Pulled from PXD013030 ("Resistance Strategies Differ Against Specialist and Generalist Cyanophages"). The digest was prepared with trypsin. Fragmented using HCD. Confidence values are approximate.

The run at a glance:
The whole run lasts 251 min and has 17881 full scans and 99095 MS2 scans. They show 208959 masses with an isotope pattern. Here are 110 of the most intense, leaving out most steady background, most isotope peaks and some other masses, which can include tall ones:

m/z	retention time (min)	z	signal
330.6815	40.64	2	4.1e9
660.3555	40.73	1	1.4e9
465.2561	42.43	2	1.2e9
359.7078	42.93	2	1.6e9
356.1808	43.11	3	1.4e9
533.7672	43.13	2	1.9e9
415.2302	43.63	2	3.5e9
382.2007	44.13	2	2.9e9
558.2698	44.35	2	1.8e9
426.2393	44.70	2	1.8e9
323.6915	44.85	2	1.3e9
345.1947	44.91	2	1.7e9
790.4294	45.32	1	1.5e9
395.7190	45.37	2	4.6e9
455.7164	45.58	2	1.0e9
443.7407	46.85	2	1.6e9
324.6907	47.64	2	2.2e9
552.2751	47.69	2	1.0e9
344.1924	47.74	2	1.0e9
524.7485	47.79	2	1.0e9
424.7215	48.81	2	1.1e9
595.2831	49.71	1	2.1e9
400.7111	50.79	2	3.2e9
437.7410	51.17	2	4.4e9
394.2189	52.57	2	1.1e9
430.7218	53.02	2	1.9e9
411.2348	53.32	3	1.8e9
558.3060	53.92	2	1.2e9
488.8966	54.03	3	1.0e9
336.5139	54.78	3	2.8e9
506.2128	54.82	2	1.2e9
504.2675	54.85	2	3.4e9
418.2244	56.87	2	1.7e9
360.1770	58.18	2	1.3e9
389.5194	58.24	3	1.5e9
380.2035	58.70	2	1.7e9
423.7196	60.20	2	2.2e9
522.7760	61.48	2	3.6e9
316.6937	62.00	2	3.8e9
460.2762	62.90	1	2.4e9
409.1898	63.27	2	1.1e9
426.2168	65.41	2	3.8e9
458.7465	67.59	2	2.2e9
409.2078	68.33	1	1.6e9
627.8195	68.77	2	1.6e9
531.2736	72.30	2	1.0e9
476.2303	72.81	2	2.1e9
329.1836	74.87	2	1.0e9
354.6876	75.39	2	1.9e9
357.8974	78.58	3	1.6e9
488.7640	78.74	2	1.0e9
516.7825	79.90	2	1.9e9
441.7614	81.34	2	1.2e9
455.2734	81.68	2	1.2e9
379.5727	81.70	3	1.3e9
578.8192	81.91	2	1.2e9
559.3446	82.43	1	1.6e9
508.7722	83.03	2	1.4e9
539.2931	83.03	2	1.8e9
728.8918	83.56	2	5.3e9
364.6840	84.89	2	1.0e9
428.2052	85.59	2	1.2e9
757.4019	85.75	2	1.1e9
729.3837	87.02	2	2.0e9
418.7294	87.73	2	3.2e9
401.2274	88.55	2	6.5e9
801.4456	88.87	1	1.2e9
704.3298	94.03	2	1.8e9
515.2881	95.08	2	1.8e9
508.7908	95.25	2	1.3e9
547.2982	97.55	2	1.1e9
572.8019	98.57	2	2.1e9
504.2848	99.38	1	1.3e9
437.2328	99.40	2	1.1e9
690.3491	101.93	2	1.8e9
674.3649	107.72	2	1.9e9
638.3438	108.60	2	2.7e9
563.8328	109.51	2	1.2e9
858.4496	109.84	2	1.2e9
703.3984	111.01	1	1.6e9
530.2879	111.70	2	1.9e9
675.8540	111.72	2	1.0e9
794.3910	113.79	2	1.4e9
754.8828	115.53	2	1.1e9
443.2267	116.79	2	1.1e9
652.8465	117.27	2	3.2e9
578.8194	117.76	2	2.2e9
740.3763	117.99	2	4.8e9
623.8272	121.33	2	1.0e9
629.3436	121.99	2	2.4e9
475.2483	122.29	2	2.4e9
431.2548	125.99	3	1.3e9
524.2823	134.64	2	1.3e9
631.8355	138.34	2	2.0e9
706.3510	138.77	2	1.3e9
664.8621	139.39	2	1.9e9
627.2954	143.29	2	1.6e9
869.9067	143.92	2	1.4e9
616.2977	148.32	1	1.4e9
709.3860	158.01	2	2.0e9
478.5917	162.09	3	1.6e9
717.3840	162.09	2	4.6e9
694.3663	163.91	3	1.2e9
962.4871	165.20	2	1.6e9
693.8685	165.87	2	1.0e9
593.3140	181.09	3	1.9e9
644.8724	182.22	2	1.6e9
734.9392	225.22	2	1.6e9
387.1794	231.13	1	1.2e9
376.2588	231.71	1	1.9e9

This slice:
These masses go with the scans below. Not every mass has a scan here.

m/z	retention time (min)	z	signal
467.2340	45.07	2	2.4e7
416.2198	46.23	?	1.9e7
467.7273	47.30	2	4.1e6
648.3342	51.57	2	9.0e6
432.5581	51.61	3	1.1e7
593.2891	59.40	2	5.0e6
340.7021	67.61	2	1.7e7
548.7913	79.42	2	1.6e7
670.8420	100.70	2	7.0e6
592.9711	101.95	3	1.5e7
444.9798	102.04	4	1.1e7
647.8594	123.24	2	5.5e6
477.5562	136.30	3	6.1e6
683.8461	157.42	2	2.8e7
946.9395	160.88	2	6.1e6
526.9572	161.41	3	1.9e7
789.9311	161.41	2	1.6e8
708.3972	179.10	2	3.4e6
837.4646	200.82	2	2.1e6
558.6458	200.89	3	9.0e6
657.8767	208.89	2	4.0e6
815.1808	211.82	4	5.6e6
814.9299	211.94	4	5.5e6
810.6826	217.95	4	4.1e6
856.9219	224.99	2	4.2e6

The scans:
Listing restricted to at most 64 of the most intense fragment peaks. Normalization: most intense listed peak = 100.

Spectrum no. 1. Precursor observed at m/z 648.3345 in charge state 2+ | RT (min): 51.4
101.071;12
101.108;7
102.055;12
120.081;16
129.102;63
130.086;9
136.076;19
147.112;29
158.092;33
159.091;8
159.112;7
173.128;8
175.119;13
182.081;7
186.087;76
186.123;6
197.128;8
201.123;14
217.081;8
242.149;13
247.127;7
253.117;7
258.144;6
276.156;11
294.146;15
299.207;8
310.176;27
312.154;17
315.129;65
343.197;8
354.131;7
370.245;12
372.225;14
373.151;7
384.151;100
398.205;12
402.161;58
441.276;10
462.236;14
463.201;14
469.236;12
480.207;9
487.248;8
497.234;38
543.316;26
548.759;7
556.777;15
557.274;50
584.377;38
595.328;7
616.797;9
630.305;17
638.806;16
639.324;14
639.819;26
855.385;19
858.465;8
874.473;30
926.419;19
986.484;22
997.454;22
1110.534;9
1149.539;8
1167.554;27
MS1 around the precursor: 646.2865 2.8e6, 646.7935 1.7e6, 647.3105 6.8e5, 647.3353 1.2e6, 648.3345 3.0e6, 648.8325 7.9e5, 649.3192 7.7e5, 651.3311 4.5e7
Fragment annotation:
  147.112 y1 +K
  310.176 y2 +Y
  855.385 y7
  926.419 y8 +A
  997.454 y9 +A
  1110.534 y10 +L
  1167.554 y11 +G
  186.123 b2 +KG
  299.207 b3 +L
  370.245 b4 +A
  441.276 b5 +A
  986.484 b10
  1149.539 b11 +Y
  129.102 y1-H2O
  130.086 y1-NH3
  101.108 a1
  639.324 parent-H2O(2+)
  639.819 parent-NH3(2+)
  242.149 internal GLA
  343.197 internal LAAS
  101.071 immonium Q
  102.055 immonium E
  136.076 immonium Y
Proposed peptides:
* KGLAASSQNEYK: 99%

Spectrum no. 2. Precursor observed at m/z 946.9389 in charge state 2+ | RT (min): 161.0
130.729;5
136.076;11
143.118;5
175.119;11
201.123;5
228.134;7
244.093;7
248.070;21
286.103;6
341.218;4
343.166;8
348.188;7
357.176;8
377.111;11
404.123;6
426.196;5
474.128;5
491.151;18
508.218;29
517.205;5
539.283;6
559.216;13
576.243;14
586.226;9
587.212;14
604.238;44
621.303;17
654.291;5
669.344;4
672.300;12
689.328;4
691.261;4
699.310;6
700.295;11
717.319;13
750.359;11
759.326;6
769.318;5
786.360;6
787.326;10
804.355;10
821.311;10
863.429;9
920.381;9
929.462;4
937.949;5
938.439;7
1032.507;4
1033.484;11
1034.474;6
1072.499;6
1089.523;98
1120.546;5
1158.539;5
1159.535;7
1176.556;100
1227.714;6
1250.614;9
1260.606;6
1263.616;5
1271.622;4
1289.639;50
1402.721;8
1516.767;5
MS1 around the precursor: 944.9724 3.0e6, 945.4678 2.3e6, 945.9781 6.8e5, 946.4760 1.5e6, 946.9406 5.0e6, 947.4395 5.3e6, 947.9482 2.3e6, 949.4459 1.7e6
Fragment annotation:
  348.188 y3 +NSK
  508.218 y4 +C[+57.0215]
  621.303 y5 +I
  863.429 y7 +LE
  1089.523 y9 +PE
  1176.556 y10 +S
  1289.639 y11 +L
  1402.721 y12 +L
  1516.767 y13 +N
  248.070 b2 +SC[+57.0215]
  377.111 b3 +E
  491.151 b4 +N
  604.238 b5 +L
  717.319 b6 +L
  804.355 b7 +S
  1072.499 y9-NH3
  1158.539 y10-H2O
  1159.535 y10-NH3
  1271.622 y11-H2O
  474.128 b4-NH3
  586.226 b5-H2O
  587.212 b5-NH3
  699.310 b6-H2O
  700.295 b6-NH3
  787.326 b7-NH3
  576.243 a5
  689.328 a6
  201.123 internal LS
  228.134 internal NL
  244.093 internal EN
  341.218 internal NLL
  357.176 internal ENL
  404.123 internal C[+57.0215]EN
  517.205 internal C[+57.0215]ENL
Proposed peptides:
* SC[+57.0215]ENLLSPELEIC[+57.0215]NSK: 99%

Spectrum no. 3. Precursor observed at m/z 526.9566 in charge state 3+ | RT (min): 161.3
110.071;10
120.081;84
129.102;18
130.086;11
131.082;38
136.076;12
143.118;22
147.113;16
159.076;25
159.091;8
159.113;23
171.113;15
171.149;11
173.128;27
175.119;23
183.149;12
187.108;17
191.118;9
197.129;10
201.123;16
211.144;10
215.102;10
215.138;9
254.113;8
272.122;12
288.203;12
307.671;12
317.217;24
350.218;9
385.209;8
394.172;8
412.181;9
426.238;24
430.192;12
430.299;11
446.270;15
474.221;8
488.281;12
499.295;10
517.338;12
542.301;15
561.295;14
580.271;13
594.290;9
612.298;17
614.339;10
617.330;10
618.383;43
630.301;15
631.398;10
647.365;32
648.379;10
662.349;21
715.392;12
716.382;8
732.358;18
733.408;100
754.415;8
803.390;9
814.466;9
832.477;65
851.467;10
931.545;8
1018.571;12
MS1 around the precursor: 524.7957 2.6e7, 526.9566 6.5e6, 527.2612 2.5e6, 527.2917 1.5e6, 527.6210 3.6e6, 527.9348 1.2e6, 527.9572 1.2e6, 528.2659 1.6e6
Fragment annotation:
  147.113 y1 +K
  317.217 y3 +GI
  159.113 y3(2+)
  430.299 y4 +I
  517.338 y5 +S
  618.383 y6 +T
  733.408 y7 +D
  832.477 y8 +V
  931.545 y9 +V
  1018.571 y10 +S
  159.076 b2 +SA
  129.102 y1-H2O
  130.086 y1-NH3
  715.392 y7-H2O
  716.382 y7-NH3
  814.466 y8-H2O
  430.192 b5-H2O
  131.082 a2
  143.118 internal IG-CO
  171.113 internal IG
  173.128 internal LS-CO
  187.108 internal SV
  197.129 internal TL-H2O
  201.123 internal LS
  215.102 internal VD
  215.138 internal TL
Proposed peptides:
* SASTTLSVVDTSIGIK: 99%

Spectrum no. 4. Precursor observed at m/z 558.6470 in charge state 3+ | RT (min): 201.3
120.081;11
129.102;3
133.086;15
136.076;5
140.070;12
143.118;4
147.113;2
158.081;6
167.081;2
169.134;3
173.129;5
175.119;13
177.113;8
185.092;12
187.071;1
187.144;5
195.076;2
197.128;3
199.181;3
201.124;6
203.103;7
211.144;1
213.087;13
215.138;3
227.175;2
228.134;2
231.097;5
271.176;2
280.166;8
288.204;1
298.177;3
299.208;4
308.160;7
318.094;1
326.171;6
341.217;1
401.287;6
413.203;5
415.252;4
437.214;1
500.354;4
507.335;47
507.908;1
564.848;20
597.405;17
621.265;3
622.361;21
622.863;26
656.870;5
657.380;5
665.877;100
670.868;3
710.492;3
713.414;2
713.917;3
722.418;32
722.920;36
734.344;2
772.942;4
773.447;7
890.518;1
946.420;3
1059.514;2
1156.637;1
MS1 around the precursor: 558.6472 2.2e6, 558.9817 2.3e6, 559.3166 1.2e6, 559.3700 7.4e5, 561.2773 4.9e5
Fragment annotation:
  175.119 y1 +R
  288.204 y2 +L
  401.287 y3 +L
  500.354 y4 +V
  597.405 y5 +P
  299.208 y5(2+)
  710.492 y6 +L
  507.335 y8(2+) +FR
  564.848 y9(2+) +D
  622.361 y10(2+) +D
  665.877 y11(2+) +S
  722.418 y12(2+) +L
  772.942 y13(2+) +T
  231.097 b2 +ET
  271.176 y2-NH3
  656.870 y11-H2O(2+)
  713.414 y12-H2O(2+)
  213.087 b2-H2O
  326.171 b3-H2O
  413.203 b4-H2O
  946.420 b8-H2O
  1059.514 b9-H2O
  203.103 a2
  169.134 internal PV-CO
  173.129 internal LS-CO
  187.144 internal TL-CO
  197.128 internal PV
  199.181 internal LL-CO
  201.124 internal LS
  211.144 internal LP
  215.138 internal TL
  227.175 internal LL
  318.094 internal SDD
  120.081 immonium F
  622.863 y10(2+) 13C
  722.920 y12(2+) 13C
  773.447 y13(2+) 13C
Proposed peptides:
* ETLSDDFRLPVLLR: 99%

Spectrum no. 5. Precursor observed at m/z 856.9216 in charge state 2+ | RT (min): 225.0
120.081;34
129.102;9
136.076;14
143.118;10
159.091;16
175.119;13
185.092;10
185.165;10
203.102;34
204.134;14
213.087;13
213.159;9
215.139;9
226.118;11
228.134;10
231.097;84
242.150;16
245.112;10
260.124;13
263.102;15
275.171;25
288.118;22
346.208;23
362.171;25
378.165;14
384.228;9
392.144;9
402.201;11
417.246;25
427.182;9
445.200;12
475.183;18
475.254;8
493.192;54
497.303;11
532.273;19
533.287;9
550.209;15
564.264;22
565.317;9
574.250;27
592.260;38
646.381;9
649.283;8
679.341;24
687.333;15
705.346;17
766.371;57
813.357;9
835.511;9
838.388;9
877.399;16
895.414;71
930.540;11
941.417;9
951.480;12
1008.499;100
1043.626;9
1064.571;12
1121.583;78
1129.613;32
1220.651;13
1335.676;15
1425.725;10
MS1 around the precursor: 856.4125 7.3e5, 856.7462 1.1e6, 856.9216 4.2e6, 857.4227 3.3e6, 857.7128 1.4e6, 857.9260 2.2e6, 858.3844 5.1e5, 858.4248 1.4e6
Fragment annotation: none
Proposed peptides: not identified

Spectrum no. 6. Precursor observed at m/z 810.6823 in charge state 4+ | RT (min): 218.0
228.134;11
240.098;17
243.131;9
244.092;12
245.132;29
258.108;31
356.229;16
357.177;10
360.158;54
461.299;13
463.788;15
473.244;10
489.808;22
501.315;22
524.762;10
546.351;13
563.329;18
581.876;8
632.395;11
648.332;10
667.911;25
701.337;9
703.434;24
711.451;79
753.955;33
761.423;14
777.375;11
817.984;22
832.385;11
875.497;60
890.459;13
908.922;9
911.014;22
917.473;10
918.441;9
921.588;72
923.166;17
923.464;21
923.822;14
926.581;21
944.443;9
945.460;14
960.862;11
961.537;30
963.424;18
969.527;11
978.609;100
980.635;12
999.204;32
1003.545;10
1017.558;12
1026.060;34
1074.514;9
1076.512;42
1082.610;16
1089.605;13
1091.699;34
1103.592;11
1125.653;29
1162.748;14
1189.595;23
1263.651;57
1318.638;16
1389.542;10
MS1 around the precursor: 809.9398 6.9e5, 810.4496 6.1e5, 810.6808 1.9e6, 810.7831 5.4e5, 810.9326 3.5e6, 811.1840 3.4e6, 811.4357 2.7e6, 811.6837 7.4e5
Fragment annotation:
  501.315 y4
  711.451 y6 +PL
  356.229 y6(2+)
  921.588 y8 +PI
  461.299 y8(2+)
  978.609 y9 +G
  489.808 y9(2+)
  1091.699 y10 +I
  546.351 y10(2+)
  632.395 y12(2+) +TA
  667.911 y13(2+) +A
  703.434 y14(2+) +A
  753.955 y15(2+) +T
  817.984 y16(2+) +Q
  875.497 y17(2+) +D
  911.014 y18(2+) +A
  961.537 y19(2+) +T
  1026.060 y20(2+) +E
  1082.610 y21(2+) +I
  923.166 y26(3+)
  960.862 y27(3+) +L
  999.204 y28(3+) +D
  245.132 b2 +ML
  360.158 b3 +D
  473.244 b4 +L
  963.424 b8
  1076.512 b9 +I
  1189.595 b10 +I
  1318.638 b11 +E
  701.337 b12-H2O(2+)
  908.922 b16-H2O(2+)
  944.443 b17-H2O(2+)
  244.092 internal DQ
Proposed peptides:
* MLDLSC[+57.0215]DKIIETADQTAATAIGPIPLPTKR: 99%

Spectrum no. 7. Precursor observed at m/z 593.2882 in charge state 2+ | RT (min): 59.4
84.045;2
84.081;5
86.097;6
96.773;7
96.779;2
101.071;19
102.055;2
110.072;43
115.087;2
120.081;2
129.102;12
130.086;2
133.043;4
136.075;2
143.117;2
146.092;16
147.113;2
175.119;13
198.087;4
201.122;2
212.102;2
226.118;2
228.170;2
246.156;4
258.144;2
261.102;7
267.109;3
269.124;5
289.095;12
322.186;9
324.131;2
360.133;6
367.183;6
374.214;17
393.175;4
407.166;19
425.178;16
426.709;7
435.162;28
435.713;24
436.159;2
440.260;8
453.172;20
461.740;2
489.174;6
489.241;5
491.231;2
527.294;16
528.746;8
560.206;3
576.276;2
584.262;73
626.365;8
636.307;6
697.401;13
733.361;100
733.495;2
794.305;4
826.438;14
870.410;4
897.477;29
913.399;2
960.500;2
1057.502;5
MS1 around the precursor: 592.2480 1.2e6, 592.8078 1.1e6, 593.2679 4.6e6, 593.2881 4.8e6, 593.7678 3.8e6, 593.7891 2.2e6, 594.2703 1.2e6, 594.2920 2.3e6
Fragment annotation:
  175.119 y1 +R
  440.260 y4 +PAP
  527.294 y5 +S
  626.365 y6 +V
  697.401 y7 +A
  826.438 y8 +E
  897.477 y9 +A
  1057.502 y10 +C[+57.0215]
  289.095 b2 +[+57.0215]-AC[+57.0215]
  360.133 b3 +A
  489.174 b4 +E
  560.206 b5 +A
  101.071 a1
  261.102 a2
  258.144 internal AVS
  84.045 immonium E-H2O
  102.055 immonium E
  133.043 immonium C(cam)
Proposed peptides:
* [+57.0215]-AC[+57.0215]AEAVSPAPR: 90%

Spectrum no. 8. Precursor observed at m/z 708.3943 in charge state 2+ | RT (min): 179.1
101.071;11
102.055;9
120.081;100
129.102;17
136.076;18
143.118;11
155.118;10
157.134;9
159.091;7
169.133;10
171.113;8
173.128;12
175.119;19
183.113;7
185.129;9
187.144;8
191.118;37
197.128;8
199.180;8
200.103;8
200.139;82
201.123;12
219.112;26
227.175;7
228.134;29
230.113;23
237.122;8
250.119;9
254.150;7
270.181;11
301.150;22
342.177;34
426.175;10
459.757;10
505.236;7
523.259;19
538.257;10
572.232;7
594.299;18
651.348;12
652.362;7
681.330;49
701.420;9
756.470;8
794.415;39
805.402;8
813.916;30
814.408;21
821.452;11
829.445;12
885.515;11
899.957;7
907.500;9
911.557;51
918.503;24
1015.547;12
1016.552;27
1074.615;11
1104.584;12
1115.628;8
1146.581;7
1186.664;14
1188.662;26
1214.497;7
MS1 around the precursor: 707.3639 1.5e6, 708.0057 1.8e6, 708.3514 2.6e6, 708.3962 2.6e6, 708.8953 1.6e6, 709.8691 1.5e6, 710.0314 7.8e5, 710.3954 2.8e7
Fragment annotation:
  175.119 y1 +R
  756.470 y8
  885.515 y9 +E
  1016.552 y10 +M
  1115.628 y11 +V
  1186.664 y12 +A
  230.113 b2 +TQ
  301.150 b3 +A
  101.071 immonium Q
  102.055 immonium E
Proposed peptides:
* TQAVMEALVAGGLR: 70%

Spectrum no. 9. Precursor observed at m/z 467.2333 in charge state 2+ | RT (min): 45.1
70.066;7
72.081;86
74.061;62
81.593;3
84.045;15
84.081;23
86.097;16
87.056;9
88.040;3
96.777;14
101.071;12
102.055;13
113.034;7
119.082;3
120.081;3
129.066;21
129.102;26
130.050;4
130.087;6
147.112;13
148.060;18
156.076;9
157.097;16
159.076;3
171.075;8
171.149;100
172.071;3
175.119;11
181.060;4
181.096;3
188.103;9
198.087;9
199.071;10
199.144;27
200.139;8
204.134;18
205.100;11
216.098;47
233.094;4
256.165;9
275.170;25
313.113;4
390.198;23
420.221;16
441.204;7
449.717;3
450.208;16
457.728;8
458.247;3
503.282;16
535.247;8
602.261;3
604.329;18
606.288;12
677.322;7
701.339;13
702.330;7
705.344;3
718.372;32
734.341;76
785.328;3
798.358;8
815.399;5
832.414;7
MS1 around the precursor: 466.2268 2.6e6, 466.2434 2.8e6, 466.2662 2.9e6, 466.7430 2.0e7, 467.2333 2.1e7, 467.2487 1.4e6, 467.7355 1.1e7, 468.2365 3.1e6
Fragment annotation:
  147.112 y1 +K
  204.134 y2 +G
  275.170 y3 +A
  390.198 y4 +D
  503.282 y5 +L
  604.329 y6 +T
  718.372 y7 +N
  832.414 y8 +N
  216.098 b2 +TN
  129.102 y1-H2O
  130.087 y1-NH3
  701.339 y7-NH3
  198.087 b2-H2O
  199.071 b2-NH3
  313.113 b3-NH3
  74.061 a1
  188.103 a2
  84.081 immonium K-NH3
  86.097 immonium L/I
  87.056 immonium N
  88.040 immonium D
Proposed peptides:
* TNNTLDAGK: 99%

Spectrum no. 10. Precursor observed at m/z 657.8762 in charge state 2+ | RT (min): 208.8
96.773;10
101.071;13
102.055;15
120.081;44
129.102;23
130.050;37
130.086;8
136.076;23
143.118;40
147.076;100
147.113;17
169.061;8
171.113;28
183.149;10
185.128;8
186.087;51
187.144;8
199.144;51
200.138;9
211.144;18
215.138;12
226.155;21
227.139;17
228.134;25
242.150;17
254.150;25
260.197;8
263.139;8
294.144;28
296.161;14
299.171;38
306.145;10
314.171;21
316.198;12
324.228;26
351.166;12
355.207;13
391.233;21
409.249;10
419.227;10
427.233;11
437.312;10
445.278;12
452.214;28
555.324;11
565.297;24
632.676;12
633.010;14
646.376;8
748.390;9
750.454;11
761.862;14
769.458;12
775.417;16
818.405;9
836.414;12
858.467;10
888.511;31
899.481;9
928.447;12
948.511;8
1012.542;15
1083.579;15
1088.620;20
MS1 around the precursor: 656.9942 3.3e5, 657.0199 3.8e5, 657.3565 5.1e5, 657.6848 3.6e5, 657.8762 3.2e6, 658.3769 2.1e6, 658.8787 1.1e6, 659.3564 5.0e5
Fragment annotation:
  147.076 y1 +Q
  294.144 y2 +F
  351.166 y3 +G
  452.214 y4 +T
  565.297 y5 +I
  888.511 y8 +PLL
  186.087 b2 +AN
  299.171 b3 +L
  427.233 b4 +Q
  750.454 b7 +PLL
  130.050 y1-NH3
  169.061 b2-NH3
  306.145 internal TGF
  324.228 internal PLL
  419.227 internal ITGF
  437.312 internal PLLI
  101.071 immonium Q
  120.081 immonium F
Proposed peptides:
* ANLQPLLITGFQ: 99%

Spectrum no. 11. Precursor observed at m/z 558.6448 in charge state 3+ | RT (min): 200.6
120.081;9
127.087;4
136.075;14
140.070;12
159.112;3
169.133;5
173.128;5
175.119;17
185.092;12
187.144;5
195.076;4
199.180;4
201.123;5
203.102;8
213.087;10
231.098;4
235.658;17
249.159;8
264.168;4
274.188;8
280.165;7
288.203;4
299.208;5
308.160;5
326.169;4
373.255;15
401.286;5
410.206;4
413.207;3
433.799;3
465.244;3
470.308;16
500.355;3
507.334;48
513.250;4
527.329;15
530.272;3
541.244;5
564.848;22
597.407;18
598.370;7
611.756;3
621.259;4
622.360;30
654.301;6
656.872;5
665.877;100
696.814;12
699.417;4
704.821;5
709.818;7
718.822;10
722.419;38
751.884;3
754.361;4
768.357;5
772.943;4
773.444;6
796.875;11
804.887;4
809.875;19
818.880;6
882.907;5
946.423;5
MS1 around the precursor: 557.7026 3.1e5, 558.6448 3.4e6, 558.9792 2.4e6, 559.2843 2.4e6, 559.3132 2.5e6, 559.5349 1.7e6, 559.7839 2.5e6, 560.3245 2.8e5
The same precursor as scan 4. The peaks in common include scan 4's y5, y5(2+), y8(2+), y9(2+), y10(2+), y11(2+), y12(2+) and y13(2+).
Fragment annotation:
  175.119 y1 +R
  288.203 y2 +L
  401.286 y3 +L
  500.355 y4 +V
  597.407 y5 +P
  299.208 y5(2+)
  433.799 y7(2+) +RL
  507.334 y8(2+) +F
  564.848 y9(2+) +D
  622.360 y10(2+) +D
  665.877 y11(2+) +S
  722.419 y12(2+) +L
  772.943 y13(2+) +T
  231.098 b2 +ET
  656.872 y11-H2O(2+)
  213.087 b2-H2O
  326.169 b3-H2O
  413.207 b4-H2O
  946.423 b8-H2O
  203.102 a2
  173.128 internal LS-CO
  201.123 internal LS
  120.081 immonium F
  773.444 y13(2+) 13C
Proposed peptides:
* ETLSDDFRLPVLLR: 99%

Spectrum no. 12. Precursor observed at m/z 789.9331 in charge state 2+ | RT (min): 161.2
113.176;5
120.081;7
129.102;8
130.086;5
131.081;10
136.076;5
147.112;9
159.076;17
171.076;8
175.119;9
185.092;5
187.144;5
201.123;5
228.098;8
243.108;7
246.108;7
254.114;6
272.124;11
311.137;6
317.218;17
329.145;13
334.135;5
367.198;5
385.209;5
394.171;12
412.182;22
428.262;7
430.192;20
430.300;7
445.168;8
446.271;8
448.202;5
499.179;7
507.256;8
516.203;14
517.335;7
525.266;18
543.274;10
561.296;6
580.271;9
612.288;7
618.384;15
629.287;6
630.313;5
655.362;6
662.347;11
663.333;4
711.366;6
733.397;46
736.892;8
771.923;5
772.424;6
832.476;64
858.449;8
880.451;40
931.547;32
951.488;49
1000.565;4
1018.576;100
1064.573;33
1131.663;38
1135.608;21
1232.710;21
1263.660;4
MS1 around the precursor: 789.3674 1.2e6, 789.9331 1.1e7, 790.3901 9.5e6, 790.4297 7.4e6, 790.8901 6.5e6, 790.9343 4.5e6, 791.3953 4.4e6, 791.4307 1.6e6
Same neutral mass as scan 3, at another charge and at about the same time. The peaks in common include scan 3's y3, y4, y5, y6, y7, y8, y9 and y10.
Fragment annotation:
  147.112 y1 +K
  317.218 y3 +GI
  430.300 y4 +I
  517.335 y5 +S
  618.384 y6 +T
  733.397 y7 +D
  832.476 y8 +V
  931.547 y9 +V
  1018.576 y10 +S
  1131.663 y11 +L
  1232.710 y12 +T
  159.076 b2 +SA
  246.108 b3 +S
  448.202 b5 +TT
  561.296 b6 +L
  129.102 y1-H2O
  130.086 y1-NH3
  1000.565 y10-H2O
  228.098 b3-H2O
  329.145 b4-H2O
  430.192 b5-H2O
  543.274 b6-H2O
  630.313 b7-H2O
  131.081 a2
  201.123 internal LS
Proposed peptides:
* SASTTLSVVDTSIGIK: 99%

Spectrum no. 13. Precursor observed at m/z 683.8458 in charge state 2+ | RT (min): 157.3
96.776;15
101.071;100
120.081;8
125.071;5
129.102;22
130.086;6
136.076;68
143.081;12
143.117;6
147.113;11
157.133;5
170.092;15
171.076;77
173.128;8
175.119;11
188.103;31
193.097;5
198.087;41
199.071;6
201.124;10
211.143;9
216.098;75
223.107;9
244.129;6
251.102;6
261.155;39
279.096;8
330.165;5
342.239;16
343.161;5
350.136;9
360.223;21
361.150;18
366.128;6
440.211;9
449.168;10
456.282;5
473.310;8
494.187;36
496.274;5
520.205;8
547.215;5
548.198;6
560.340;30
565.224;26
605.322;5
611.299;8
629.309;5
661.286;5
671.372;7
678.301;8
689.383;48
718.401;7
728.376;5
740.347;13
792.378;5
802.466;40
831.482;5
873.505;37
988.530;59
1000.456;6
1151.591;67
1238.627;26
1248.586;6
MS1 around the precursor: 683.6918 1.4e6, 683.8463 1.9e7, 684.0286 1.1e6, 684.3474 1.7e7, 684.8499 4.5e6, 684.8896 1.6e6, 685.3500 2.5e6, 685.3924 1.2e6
Fragment annotation:
  147.113 y1 +K
  261.155 y2 +N
  360.223 y3 +V
  473.310 y4 +L
  560.340 y5 +S
  689.383 y6 +E
  802.466 y7 +I
  873.505 y8 +A
  988.530 y9 +D
  1151.591 y10 +Y
  1238.627 y11 +S
  216.098 b2 +[+57.0215]-AS
  494.187 b4 +YD
  565.224 b5 +A
  129.102 y1-H2O
  130.086 y1-NH3
  244.129 y2-NH3
  456.282 y4-NH3
  671.372 y6-H2O
  611.299 y11-NH3(2+)
  198.087 b2-H2O
  361.150 b3-H2O
  547.215 b5-H2O
  101.071 a1
  188.103 a2
  173.128 internal SL-CO
  201.124 internal SL
  223.107 internal SY-CO
  251.102 internal SY
  279.096 internal YD
  330.165 internal IES
  350.136 internal YDA
  366.128 internal SYD
  136.076 immonium Y
Proposed peptides:
* [+57.0215]-ASYDAIESLVNK: 85%

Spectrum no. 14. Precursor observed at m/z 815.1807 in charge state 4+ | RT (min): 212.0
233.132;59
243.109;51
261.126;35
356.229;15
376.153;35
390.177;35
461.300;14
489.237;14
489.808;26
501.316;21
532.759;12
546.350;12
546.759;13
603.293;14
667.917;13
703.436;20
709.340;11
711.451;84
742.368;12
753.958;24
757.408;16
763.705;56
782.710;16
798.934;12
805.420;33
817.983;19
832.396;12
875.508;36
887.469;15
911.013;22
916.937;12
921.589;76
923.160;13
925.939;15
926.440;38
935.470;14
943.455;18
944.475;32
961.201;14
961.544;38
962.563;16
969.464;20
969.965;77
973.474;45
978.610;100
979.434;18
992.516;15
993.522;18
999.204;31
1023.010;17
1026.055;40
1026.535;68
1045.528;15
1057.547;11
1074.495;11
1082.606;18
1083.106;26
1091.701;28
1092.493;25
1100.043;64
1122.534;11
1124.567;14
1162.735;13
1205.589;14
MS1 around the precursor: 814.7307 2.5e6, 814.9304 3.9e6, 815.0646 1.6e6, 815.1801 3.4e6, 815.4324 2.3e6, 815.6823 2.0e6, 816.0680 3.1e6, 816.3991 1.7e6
Fragment annotation:
  501.316 y4
  711.451 y6 +PL
  356.229 y6(2+)
  921.589 y8 +PI
  461.300 y8(2+)
  978.610 y9 +G
  489.808 y9(2+)
  1091.701 y10 +I
  546.350 y10(2+)
  1162.735 y11 +A
  667.917 y13(2+) +AT
  703.436 y14(2+) +A
  753.958 y15(2+) +T
  817.983 y16(2+) +Q
  875.508 y17(2+) +D
  911.013 y18(2+) +A
  961.544 y19(2+) +T
  1026.055 y20(2+) +E
  1082.606 y21(2+) +I
  923.160 y26(3+)
  999.204 y28(3+) +DL
  261.126 b2 +M[+15.9949]L
  376.153 b3 +D
  489.237 b4 +L
  979.434 b8
  1092.493 b9 +I
  546.759 b9(2+)
  1205.589 b10 +I
  603.293 b10(2+)
  925.939 b16(2+)
  1074.495 b9-H2O
  709.340 b12-H2O(2+)
  916.937 b16-H2O(2+)
  233.132 a2
  926.440 b16(2+) 13C
  1083.106 y21(2+) 13C
Proposed peptides:
* M[+15.9949]LDLSC[+57.0215]DKIIETADQTAATAIGPIPLPTKR via the M+2 peak: 99%

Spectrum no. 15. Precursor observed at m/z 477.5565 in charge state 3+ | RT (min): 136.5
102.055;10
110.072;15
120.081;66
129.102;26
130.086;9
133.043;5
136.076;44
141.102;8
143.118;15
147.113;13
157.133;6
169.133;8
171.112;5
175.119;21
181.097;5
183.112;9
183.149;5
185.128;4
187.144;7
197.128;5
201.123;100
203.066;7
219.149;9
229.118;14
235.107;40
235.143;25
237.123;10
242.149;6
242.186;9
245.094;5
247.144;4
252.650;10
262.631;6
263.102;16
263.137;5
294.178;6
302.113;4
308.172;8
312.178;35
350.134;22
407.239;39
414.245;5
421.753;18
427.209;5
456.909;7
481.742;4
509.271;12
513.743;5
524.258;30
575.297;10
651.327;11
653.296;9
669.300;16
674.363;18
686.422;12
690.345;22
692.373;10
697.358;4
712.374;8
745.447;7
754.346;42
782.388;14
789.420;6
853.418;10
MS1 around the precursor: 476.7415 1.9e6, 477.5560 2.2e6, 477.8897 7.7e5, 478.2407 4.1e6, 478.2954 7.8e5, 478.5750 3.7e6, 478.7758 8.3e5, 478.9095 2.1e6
Fragment annotation:
  175.119 y1 +R
  312.178 y2 +H
  427.209 y3 +D
  524.258 y4 +P
  262.631 y4(2+)
  653.296 y5 +E
  754.346 y6 +T
  853.418 y7 +V
  229.118 b2 +DL
  201.123 a2
  350.134 internal SDF
  102.055 immonium E
  110.072 immonium H
  120.081 immonium F
Proposed peptides:
* DLSDFVTEPDHR: 99%
Probable second peptide in the scan: HGLVPM[+15.9949]LC[+57.0215]GSAFK/3 at m/z 478.24, with y1 147.113, y2 294.178, b3 308.172, b4 407.239, y5 509.271, b6 651.327, y6 669.300, y7 782.388

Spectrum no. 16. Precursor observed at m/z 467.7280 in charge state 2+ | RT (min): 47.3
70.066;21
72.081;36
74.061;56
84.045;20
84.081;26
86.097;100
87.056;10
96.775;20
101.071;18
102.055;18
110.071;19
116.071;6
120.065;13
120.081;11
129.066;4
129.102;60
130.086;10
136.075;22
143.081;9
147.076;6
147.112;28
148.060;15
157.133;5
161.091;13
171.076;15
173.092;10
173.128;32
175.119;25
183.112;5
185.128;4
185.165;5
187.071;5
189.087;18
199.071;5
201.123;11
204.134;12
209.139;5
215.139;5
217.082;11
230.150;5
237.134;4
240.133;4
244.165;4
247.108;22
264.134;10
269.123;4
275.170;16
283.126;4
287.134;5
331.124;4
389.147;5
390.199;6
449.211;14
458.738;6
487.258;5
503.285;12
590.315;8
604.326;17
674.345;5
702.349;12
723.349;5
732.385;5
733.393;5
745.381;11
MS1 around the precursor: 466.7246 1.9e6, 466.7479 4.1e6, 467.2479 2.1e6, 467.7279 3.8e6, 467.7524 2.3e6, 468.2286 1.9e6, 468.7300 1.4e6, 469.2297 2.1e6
Compared with scan 9, the neutral mass is about 0.99 Da heavier. The peaks in common include scan 9's y1, y2, y3, y4, y5 and y6. Moved by the same mass: that scan's b2 to 217.082.
Fragment annotation:
  147.112 y1 +K
  204.134 y2 +G
  275.170 y3 +A
  390.199 y4 +D
  503.285 y5 +L
  604.326 y6 +T
  217.082 b2 +TN[+0.9840]
  331.124 b3 +N
  129.102 y1-H2O
  130.086 y1-NH3
  199.071 b2-H2O
  74.061 a1
  189.087 a2
  84.081 immonium K-NH3
  86.097 immonium L/I
  87.056 immonium N
Proposed peptides:
* TN[+0.9840]NTLDAGK: 95%

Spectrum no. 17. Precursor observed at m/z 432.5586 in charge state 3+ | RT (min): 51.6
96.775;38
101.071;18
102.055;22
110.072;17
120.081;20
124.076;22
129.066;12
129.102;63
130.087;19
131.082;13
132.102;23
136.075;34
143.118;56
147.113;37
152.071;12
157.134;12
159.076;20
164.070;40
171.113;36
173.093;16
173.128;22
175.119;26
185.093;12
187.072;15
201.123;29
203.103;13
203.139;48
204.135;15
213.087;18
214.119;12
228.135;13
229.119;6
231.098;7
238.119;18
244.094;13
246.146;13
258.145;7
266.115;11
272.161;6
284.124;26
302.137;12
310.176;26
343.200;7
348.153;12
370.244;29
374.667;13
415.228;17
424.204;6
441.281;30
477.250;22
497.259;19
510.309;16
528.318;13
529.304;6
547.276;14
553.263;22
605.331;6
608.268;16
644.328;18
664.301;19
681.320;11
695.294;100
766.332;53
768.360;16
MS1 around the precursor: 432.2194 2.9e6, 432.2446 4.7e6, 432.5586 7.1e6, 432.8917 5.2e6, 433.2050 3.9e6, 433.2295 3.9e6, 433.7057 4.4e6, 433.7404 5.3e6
Same neutral mass as scan 1, at another charge and at about the same time. Recurring here: scan 1's b4, b5, y1 and y2.
Fragment annotation:
  147.113 y1 +K
  310.176 y2 +Y
  553.263 y4 +NE
  681.320 y5 +Q
  768.360 y6 +S
  370.244 b4
  441.281 b5 +A
  528.318 b6 +S
  129.102 y1-H2O
  130.087 y1-NH3
  664.301 y5-NH3
  510.309 b6-H2O
  343.200 internal LAAS
  101.071 immonium Q
  102.055 immonium E
  136.075 immonium Y
Proposed peptides:
* KGLAASSQNEYK: 99%

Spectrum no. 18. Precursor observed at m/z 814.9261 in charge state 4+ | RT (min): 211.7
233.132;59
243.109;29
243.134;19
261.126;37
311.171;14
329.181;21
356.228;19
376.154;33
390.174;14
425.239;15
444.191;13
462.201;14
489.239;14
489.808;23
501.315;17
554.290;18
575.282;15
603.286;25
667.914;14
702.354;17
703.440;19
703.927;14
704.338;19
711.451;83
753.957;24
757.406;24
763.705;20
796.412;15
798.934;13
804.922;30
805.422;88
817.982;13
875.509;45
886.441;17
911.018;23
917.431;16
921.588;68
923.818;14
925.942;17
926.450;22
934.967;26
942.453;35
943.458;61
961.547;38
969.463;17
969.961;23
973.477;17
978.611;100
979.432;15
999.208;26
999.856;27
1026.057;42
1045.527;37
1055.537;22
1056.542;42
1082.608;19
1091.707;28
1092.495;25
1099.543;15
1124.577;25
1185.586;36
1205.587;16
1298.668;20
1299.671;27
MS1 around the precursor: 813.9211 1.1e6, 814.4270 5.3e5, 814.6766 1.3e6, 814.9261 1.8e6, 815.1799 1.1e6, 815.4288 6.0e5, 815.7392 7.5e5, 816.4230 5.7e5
Fragment annotation:
  501.315 y4
  711.451 y6 +PL
  356.228 y6(2+)
  921.588 y8 +PI
  978.611 y9 +G
  489.808 y9(2+)
  1091.707 y10 +I
  667.914 y13(2+) +ATA
  703.440 y14(2+) +A
  753.957 y15(2+) +T
  817.982 y16(2+) +Q
  875.509 y17(2+) +D
  911.018 y18(2+) +A
  961.547 y19(2+) +T
  1026.057 y20(2+) +E
  1082.608 y21(2+) +I
  999.208 y28(3+)
  261.126 b2 +M[+15.9949]L
  376.154 b3 +D
  489.239 b4 +L
  979.432 b8
  1092.495 b9 +I
  1205.587 b10 +I
  925.942 b16(2+)
  425.239 b4-CH4SO
  917.431 b16-NH3(2+)
  233.132 a2
  243.134 internal IE
  926.450 b16(2+) 13C
Proposed peptides:
* M[+15.9949]LDLSC[+57.0215]DKIIETADQTAATAIGPIPLPTKR via the M+1 peak: 99%

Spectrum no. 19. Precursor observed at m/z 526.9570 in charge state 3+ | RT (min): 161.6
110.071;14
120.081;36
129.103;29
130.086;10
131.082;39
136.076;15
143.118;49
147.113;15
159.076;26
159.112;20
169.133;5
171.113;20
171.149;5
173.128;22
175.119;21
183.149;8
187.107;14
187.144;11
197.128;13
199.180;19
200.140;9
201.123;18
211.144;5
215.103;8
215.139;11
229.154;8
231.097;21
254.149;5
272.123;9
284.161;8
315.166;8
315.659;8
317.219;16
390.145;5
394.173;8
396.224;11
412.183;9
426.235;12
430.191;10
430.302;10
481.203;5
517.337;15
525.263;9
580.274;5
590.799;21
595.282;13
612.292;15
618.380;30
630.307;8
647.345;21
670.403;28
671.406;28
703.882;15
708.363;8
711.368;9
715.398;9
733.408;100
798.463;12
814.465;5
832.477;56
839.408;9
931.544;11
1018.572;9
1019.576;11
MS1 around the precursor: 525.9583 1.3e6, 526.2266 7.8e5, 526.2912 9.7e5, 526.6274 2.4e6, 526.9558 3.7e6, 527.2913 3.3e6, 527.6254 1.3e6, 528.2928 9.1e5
The same precursor as scan 3 and at about the same time. Recurring here: scan 3's y3(2+), y4, y5, y6, y7, y8, y9 and y10.
Fragment annotation:
  147.113 y1 +K
  317.219 y3 +GI
  159.112 y3(2+)
  430.302 y4 +I
  517.337 y5 +S
  618.380 y6 +T
  733.408 y7 +D
  832.477 y8 +V
  931.544 y9 +V
  1018.572 y10 +S
  159.076 b2 +SA
  129.103 y1-H2O
  130.086 y1-NH3
  715.398 y7-H2O
  814.465 y8-H2O
  430.191 b5-H2O
  630.307 b7-H2O
  131.082 a2
  1019.576 y10 13C
Proposed peptides:
* SASTTLSVVDTSIGIK: 99%

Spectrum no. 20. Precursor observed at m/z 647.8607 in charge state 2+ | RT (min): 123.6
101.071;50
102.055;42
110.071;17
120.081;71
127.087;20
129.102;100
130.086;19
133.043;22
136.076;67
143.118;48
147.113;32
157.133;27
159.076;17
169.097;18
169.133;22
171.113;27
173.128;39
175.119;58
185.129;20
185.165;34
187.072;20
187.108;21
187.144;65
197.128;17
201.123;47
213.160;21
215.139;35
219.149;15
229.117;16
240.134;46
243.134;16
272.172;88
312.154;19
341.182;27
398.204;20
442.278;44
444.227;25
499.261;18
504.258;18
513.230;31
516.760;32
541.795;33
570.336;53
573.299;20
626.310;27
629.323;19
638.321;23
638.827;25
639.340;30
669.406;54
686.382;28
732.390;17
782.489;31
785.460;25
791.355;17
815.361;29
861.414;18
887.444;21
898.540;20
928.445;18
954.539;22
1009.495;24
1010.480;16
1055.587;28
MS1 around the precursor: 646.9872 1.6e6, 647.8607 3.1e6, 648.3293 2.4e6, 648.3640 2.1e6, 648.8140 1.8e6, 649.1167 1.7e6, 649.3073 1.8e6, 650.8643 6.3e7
Fragment annotation:
  175.119 y1 +R
  272.172 y2 +P
  442.278 y4 +GL
  570.336 y5 +Q
  669.406 y6 +V
  782.489 y7 +I
  954.539 y9 +GD
  1055.587 y10 +T
  240.134 b2 +[-17.0265]-QK
  341.182 b3 +T
  398.204 b4 +G
  513.230 b5 +D
  626.310 b6 +I
  101.071 immonium Q
Proposed peptides:
* [-17.0265]-QKTGDIVQGLPR: 99%

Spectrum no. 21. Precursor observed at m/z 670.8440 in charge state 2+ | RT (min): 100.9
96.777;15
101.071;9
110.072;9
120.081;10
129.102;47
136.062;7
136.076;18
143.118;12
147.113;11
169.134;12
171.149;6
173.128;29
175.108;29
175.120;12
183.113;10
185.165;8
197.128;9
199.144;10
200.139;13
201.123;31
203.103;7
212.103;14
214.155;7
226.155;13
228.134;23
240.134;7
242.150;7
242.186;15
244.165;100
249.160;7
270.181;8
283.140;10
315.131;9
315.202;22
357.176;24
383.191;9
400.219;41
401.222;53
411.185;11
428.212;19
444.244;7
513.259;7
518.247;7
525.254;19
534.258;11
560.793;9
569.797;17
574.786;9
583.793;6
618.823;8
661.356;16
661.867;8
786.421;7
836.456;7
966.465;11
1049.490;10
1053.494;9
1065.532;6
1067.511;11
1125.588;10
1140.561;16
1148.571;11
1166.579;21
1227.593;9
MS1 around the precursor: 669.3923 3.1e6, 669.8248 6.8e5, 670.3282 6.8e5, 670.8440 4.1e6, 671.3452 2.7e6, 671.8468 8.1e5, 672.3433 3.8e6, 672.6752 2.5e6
Fragment annotation:
  175.108 y2 +VG
  1140.561 y12
  1227.593 y13 +S
  201.123 b2 +LS
  966.465 b10
  1067.511 b11 +T
  534.258 b11(2+)
  1166.579 b12 +V
  583.793 b12(2+)
  1065.532 y11-H2O
  183.113 b2-H2O
  240.134 b3-H2O
  525.254 b11-H2O(2+)
  1148.571 b12-H2O
  574.786 b12-H2O(2+)
  173.128 a2
  357.176 internal DQL
  101.071 immonium Q
  110.072 immonium H
Proposed peptides:
* LSGGDQLHTGTVVG: 85%

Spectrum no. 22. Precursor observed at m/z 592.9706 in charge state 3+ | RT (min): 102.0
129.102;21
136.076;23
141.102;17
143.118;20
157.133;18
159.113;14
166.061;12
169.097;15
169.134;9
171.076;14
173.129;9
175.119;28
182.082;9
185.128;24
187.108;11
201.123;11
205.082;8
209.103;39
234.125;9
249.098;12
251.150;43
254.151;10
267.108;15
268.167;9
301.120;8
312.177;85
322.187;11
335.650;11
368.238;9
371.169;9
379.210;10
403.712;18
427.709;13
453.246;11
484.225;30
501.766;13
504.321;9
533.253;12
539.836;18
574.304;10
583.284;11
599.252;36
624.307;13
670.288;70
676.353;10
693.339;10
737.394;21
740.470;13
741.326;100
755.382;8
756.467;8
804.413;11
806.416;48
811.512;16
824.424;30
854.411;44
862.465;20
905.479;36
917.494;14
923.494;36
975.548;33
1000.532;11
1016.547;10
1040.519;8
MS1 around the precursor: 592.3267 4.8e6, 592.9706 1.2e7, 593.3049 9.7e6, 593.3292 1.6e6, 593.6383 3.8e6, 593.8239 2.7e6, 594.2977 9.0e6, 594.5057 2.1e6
Fragment annotation:
  175.119 y1 +R
  312.177 y2 +H
  484.225 y4 +GD
  599.252 y5 +D
  670.288 y6 +A
  335.650 y6(2+)
  741.326 y7 +A
  371.169 y7(2+)
  854.411 y8 +L
  427.709 y8(2+)
  1040.519 y10 +SV
  251.150 b2 +LH
  379.210 b3 +Q
  624.307 b6 +STG
  737.394 b7 +L
  824.424 b8 +S
  923.494 b9 +V
  806.416 b8-H2O
  403.712 b8-H2O(2+)
  905.479 b9-H2O
  453.246 b9-H2O(2+)
  157.133 internal LA-CO
  159.113 internal SV-CO
  169.097 internal SV-H2O
  173.129 internal LS-CO
  185.128 internal LA
  187.108 internal SV
  201.123 internal LS
Proposed peptides:
* LHQSTGLSVLAADGDHR: 99%

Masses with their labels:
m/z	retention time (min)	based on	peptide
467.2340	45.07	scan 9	TNNTLDAGK
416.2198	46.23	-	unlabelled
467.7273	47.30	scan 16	TN[+0.9840]NTLDAGK
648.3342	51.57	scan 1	KGLAASSQNEYK
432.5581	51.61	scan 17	KGLAASSQNEYK
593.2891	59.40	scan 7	[+57.0215]-AC[+57.0215]AEAVSPAPR
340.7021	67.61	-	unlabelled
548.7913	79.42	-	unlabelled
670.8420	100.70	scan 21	LSGGDQLHTGTVVG
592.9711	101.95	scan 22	LHQSTGLSVLAADGDHR
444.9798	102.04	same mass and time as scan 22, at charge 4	LHQSTGLSVLAADGDHR
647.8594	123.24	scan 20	[-17.0265]-QKTGDIVQGLPR
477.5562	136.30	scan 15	DLSDFVTEPDHR
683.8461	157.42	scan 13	[+57.0215]-ASYDAIESLVNK
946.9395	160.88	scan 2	SC[+57.0215]ENLLSPELEIC[+57.0215]NSK
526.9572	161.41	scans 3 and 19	SASTTLSVVDTSIGIK
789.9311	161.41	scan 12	SASTTLSVVDTSIGIK
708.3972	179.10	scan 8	TQAVMEALVAGGLR (uncertain)
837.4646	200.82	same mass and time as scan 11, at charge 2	ETLSDDFRLPVLLR
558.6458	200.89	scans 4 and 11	ETLSDDFRLPVLLR
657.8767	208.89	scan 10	ANLQPLLITGFQ
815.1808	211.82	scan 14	M[+15.9949]LDLSC[+57.0215]DKIIETADQTAATAIGPIPLPTKR via the M+2 peak
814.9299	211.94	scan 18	M[+15.9949]LDLSC[+57.0215]DKIIETADQTAATAIGPIPLPTKR via the M+1 peak
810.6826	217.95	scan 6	MLDLSC[+57.0215]DKIIETADQTAATAIGPIPLPTKR
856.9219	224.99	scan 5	unlabelled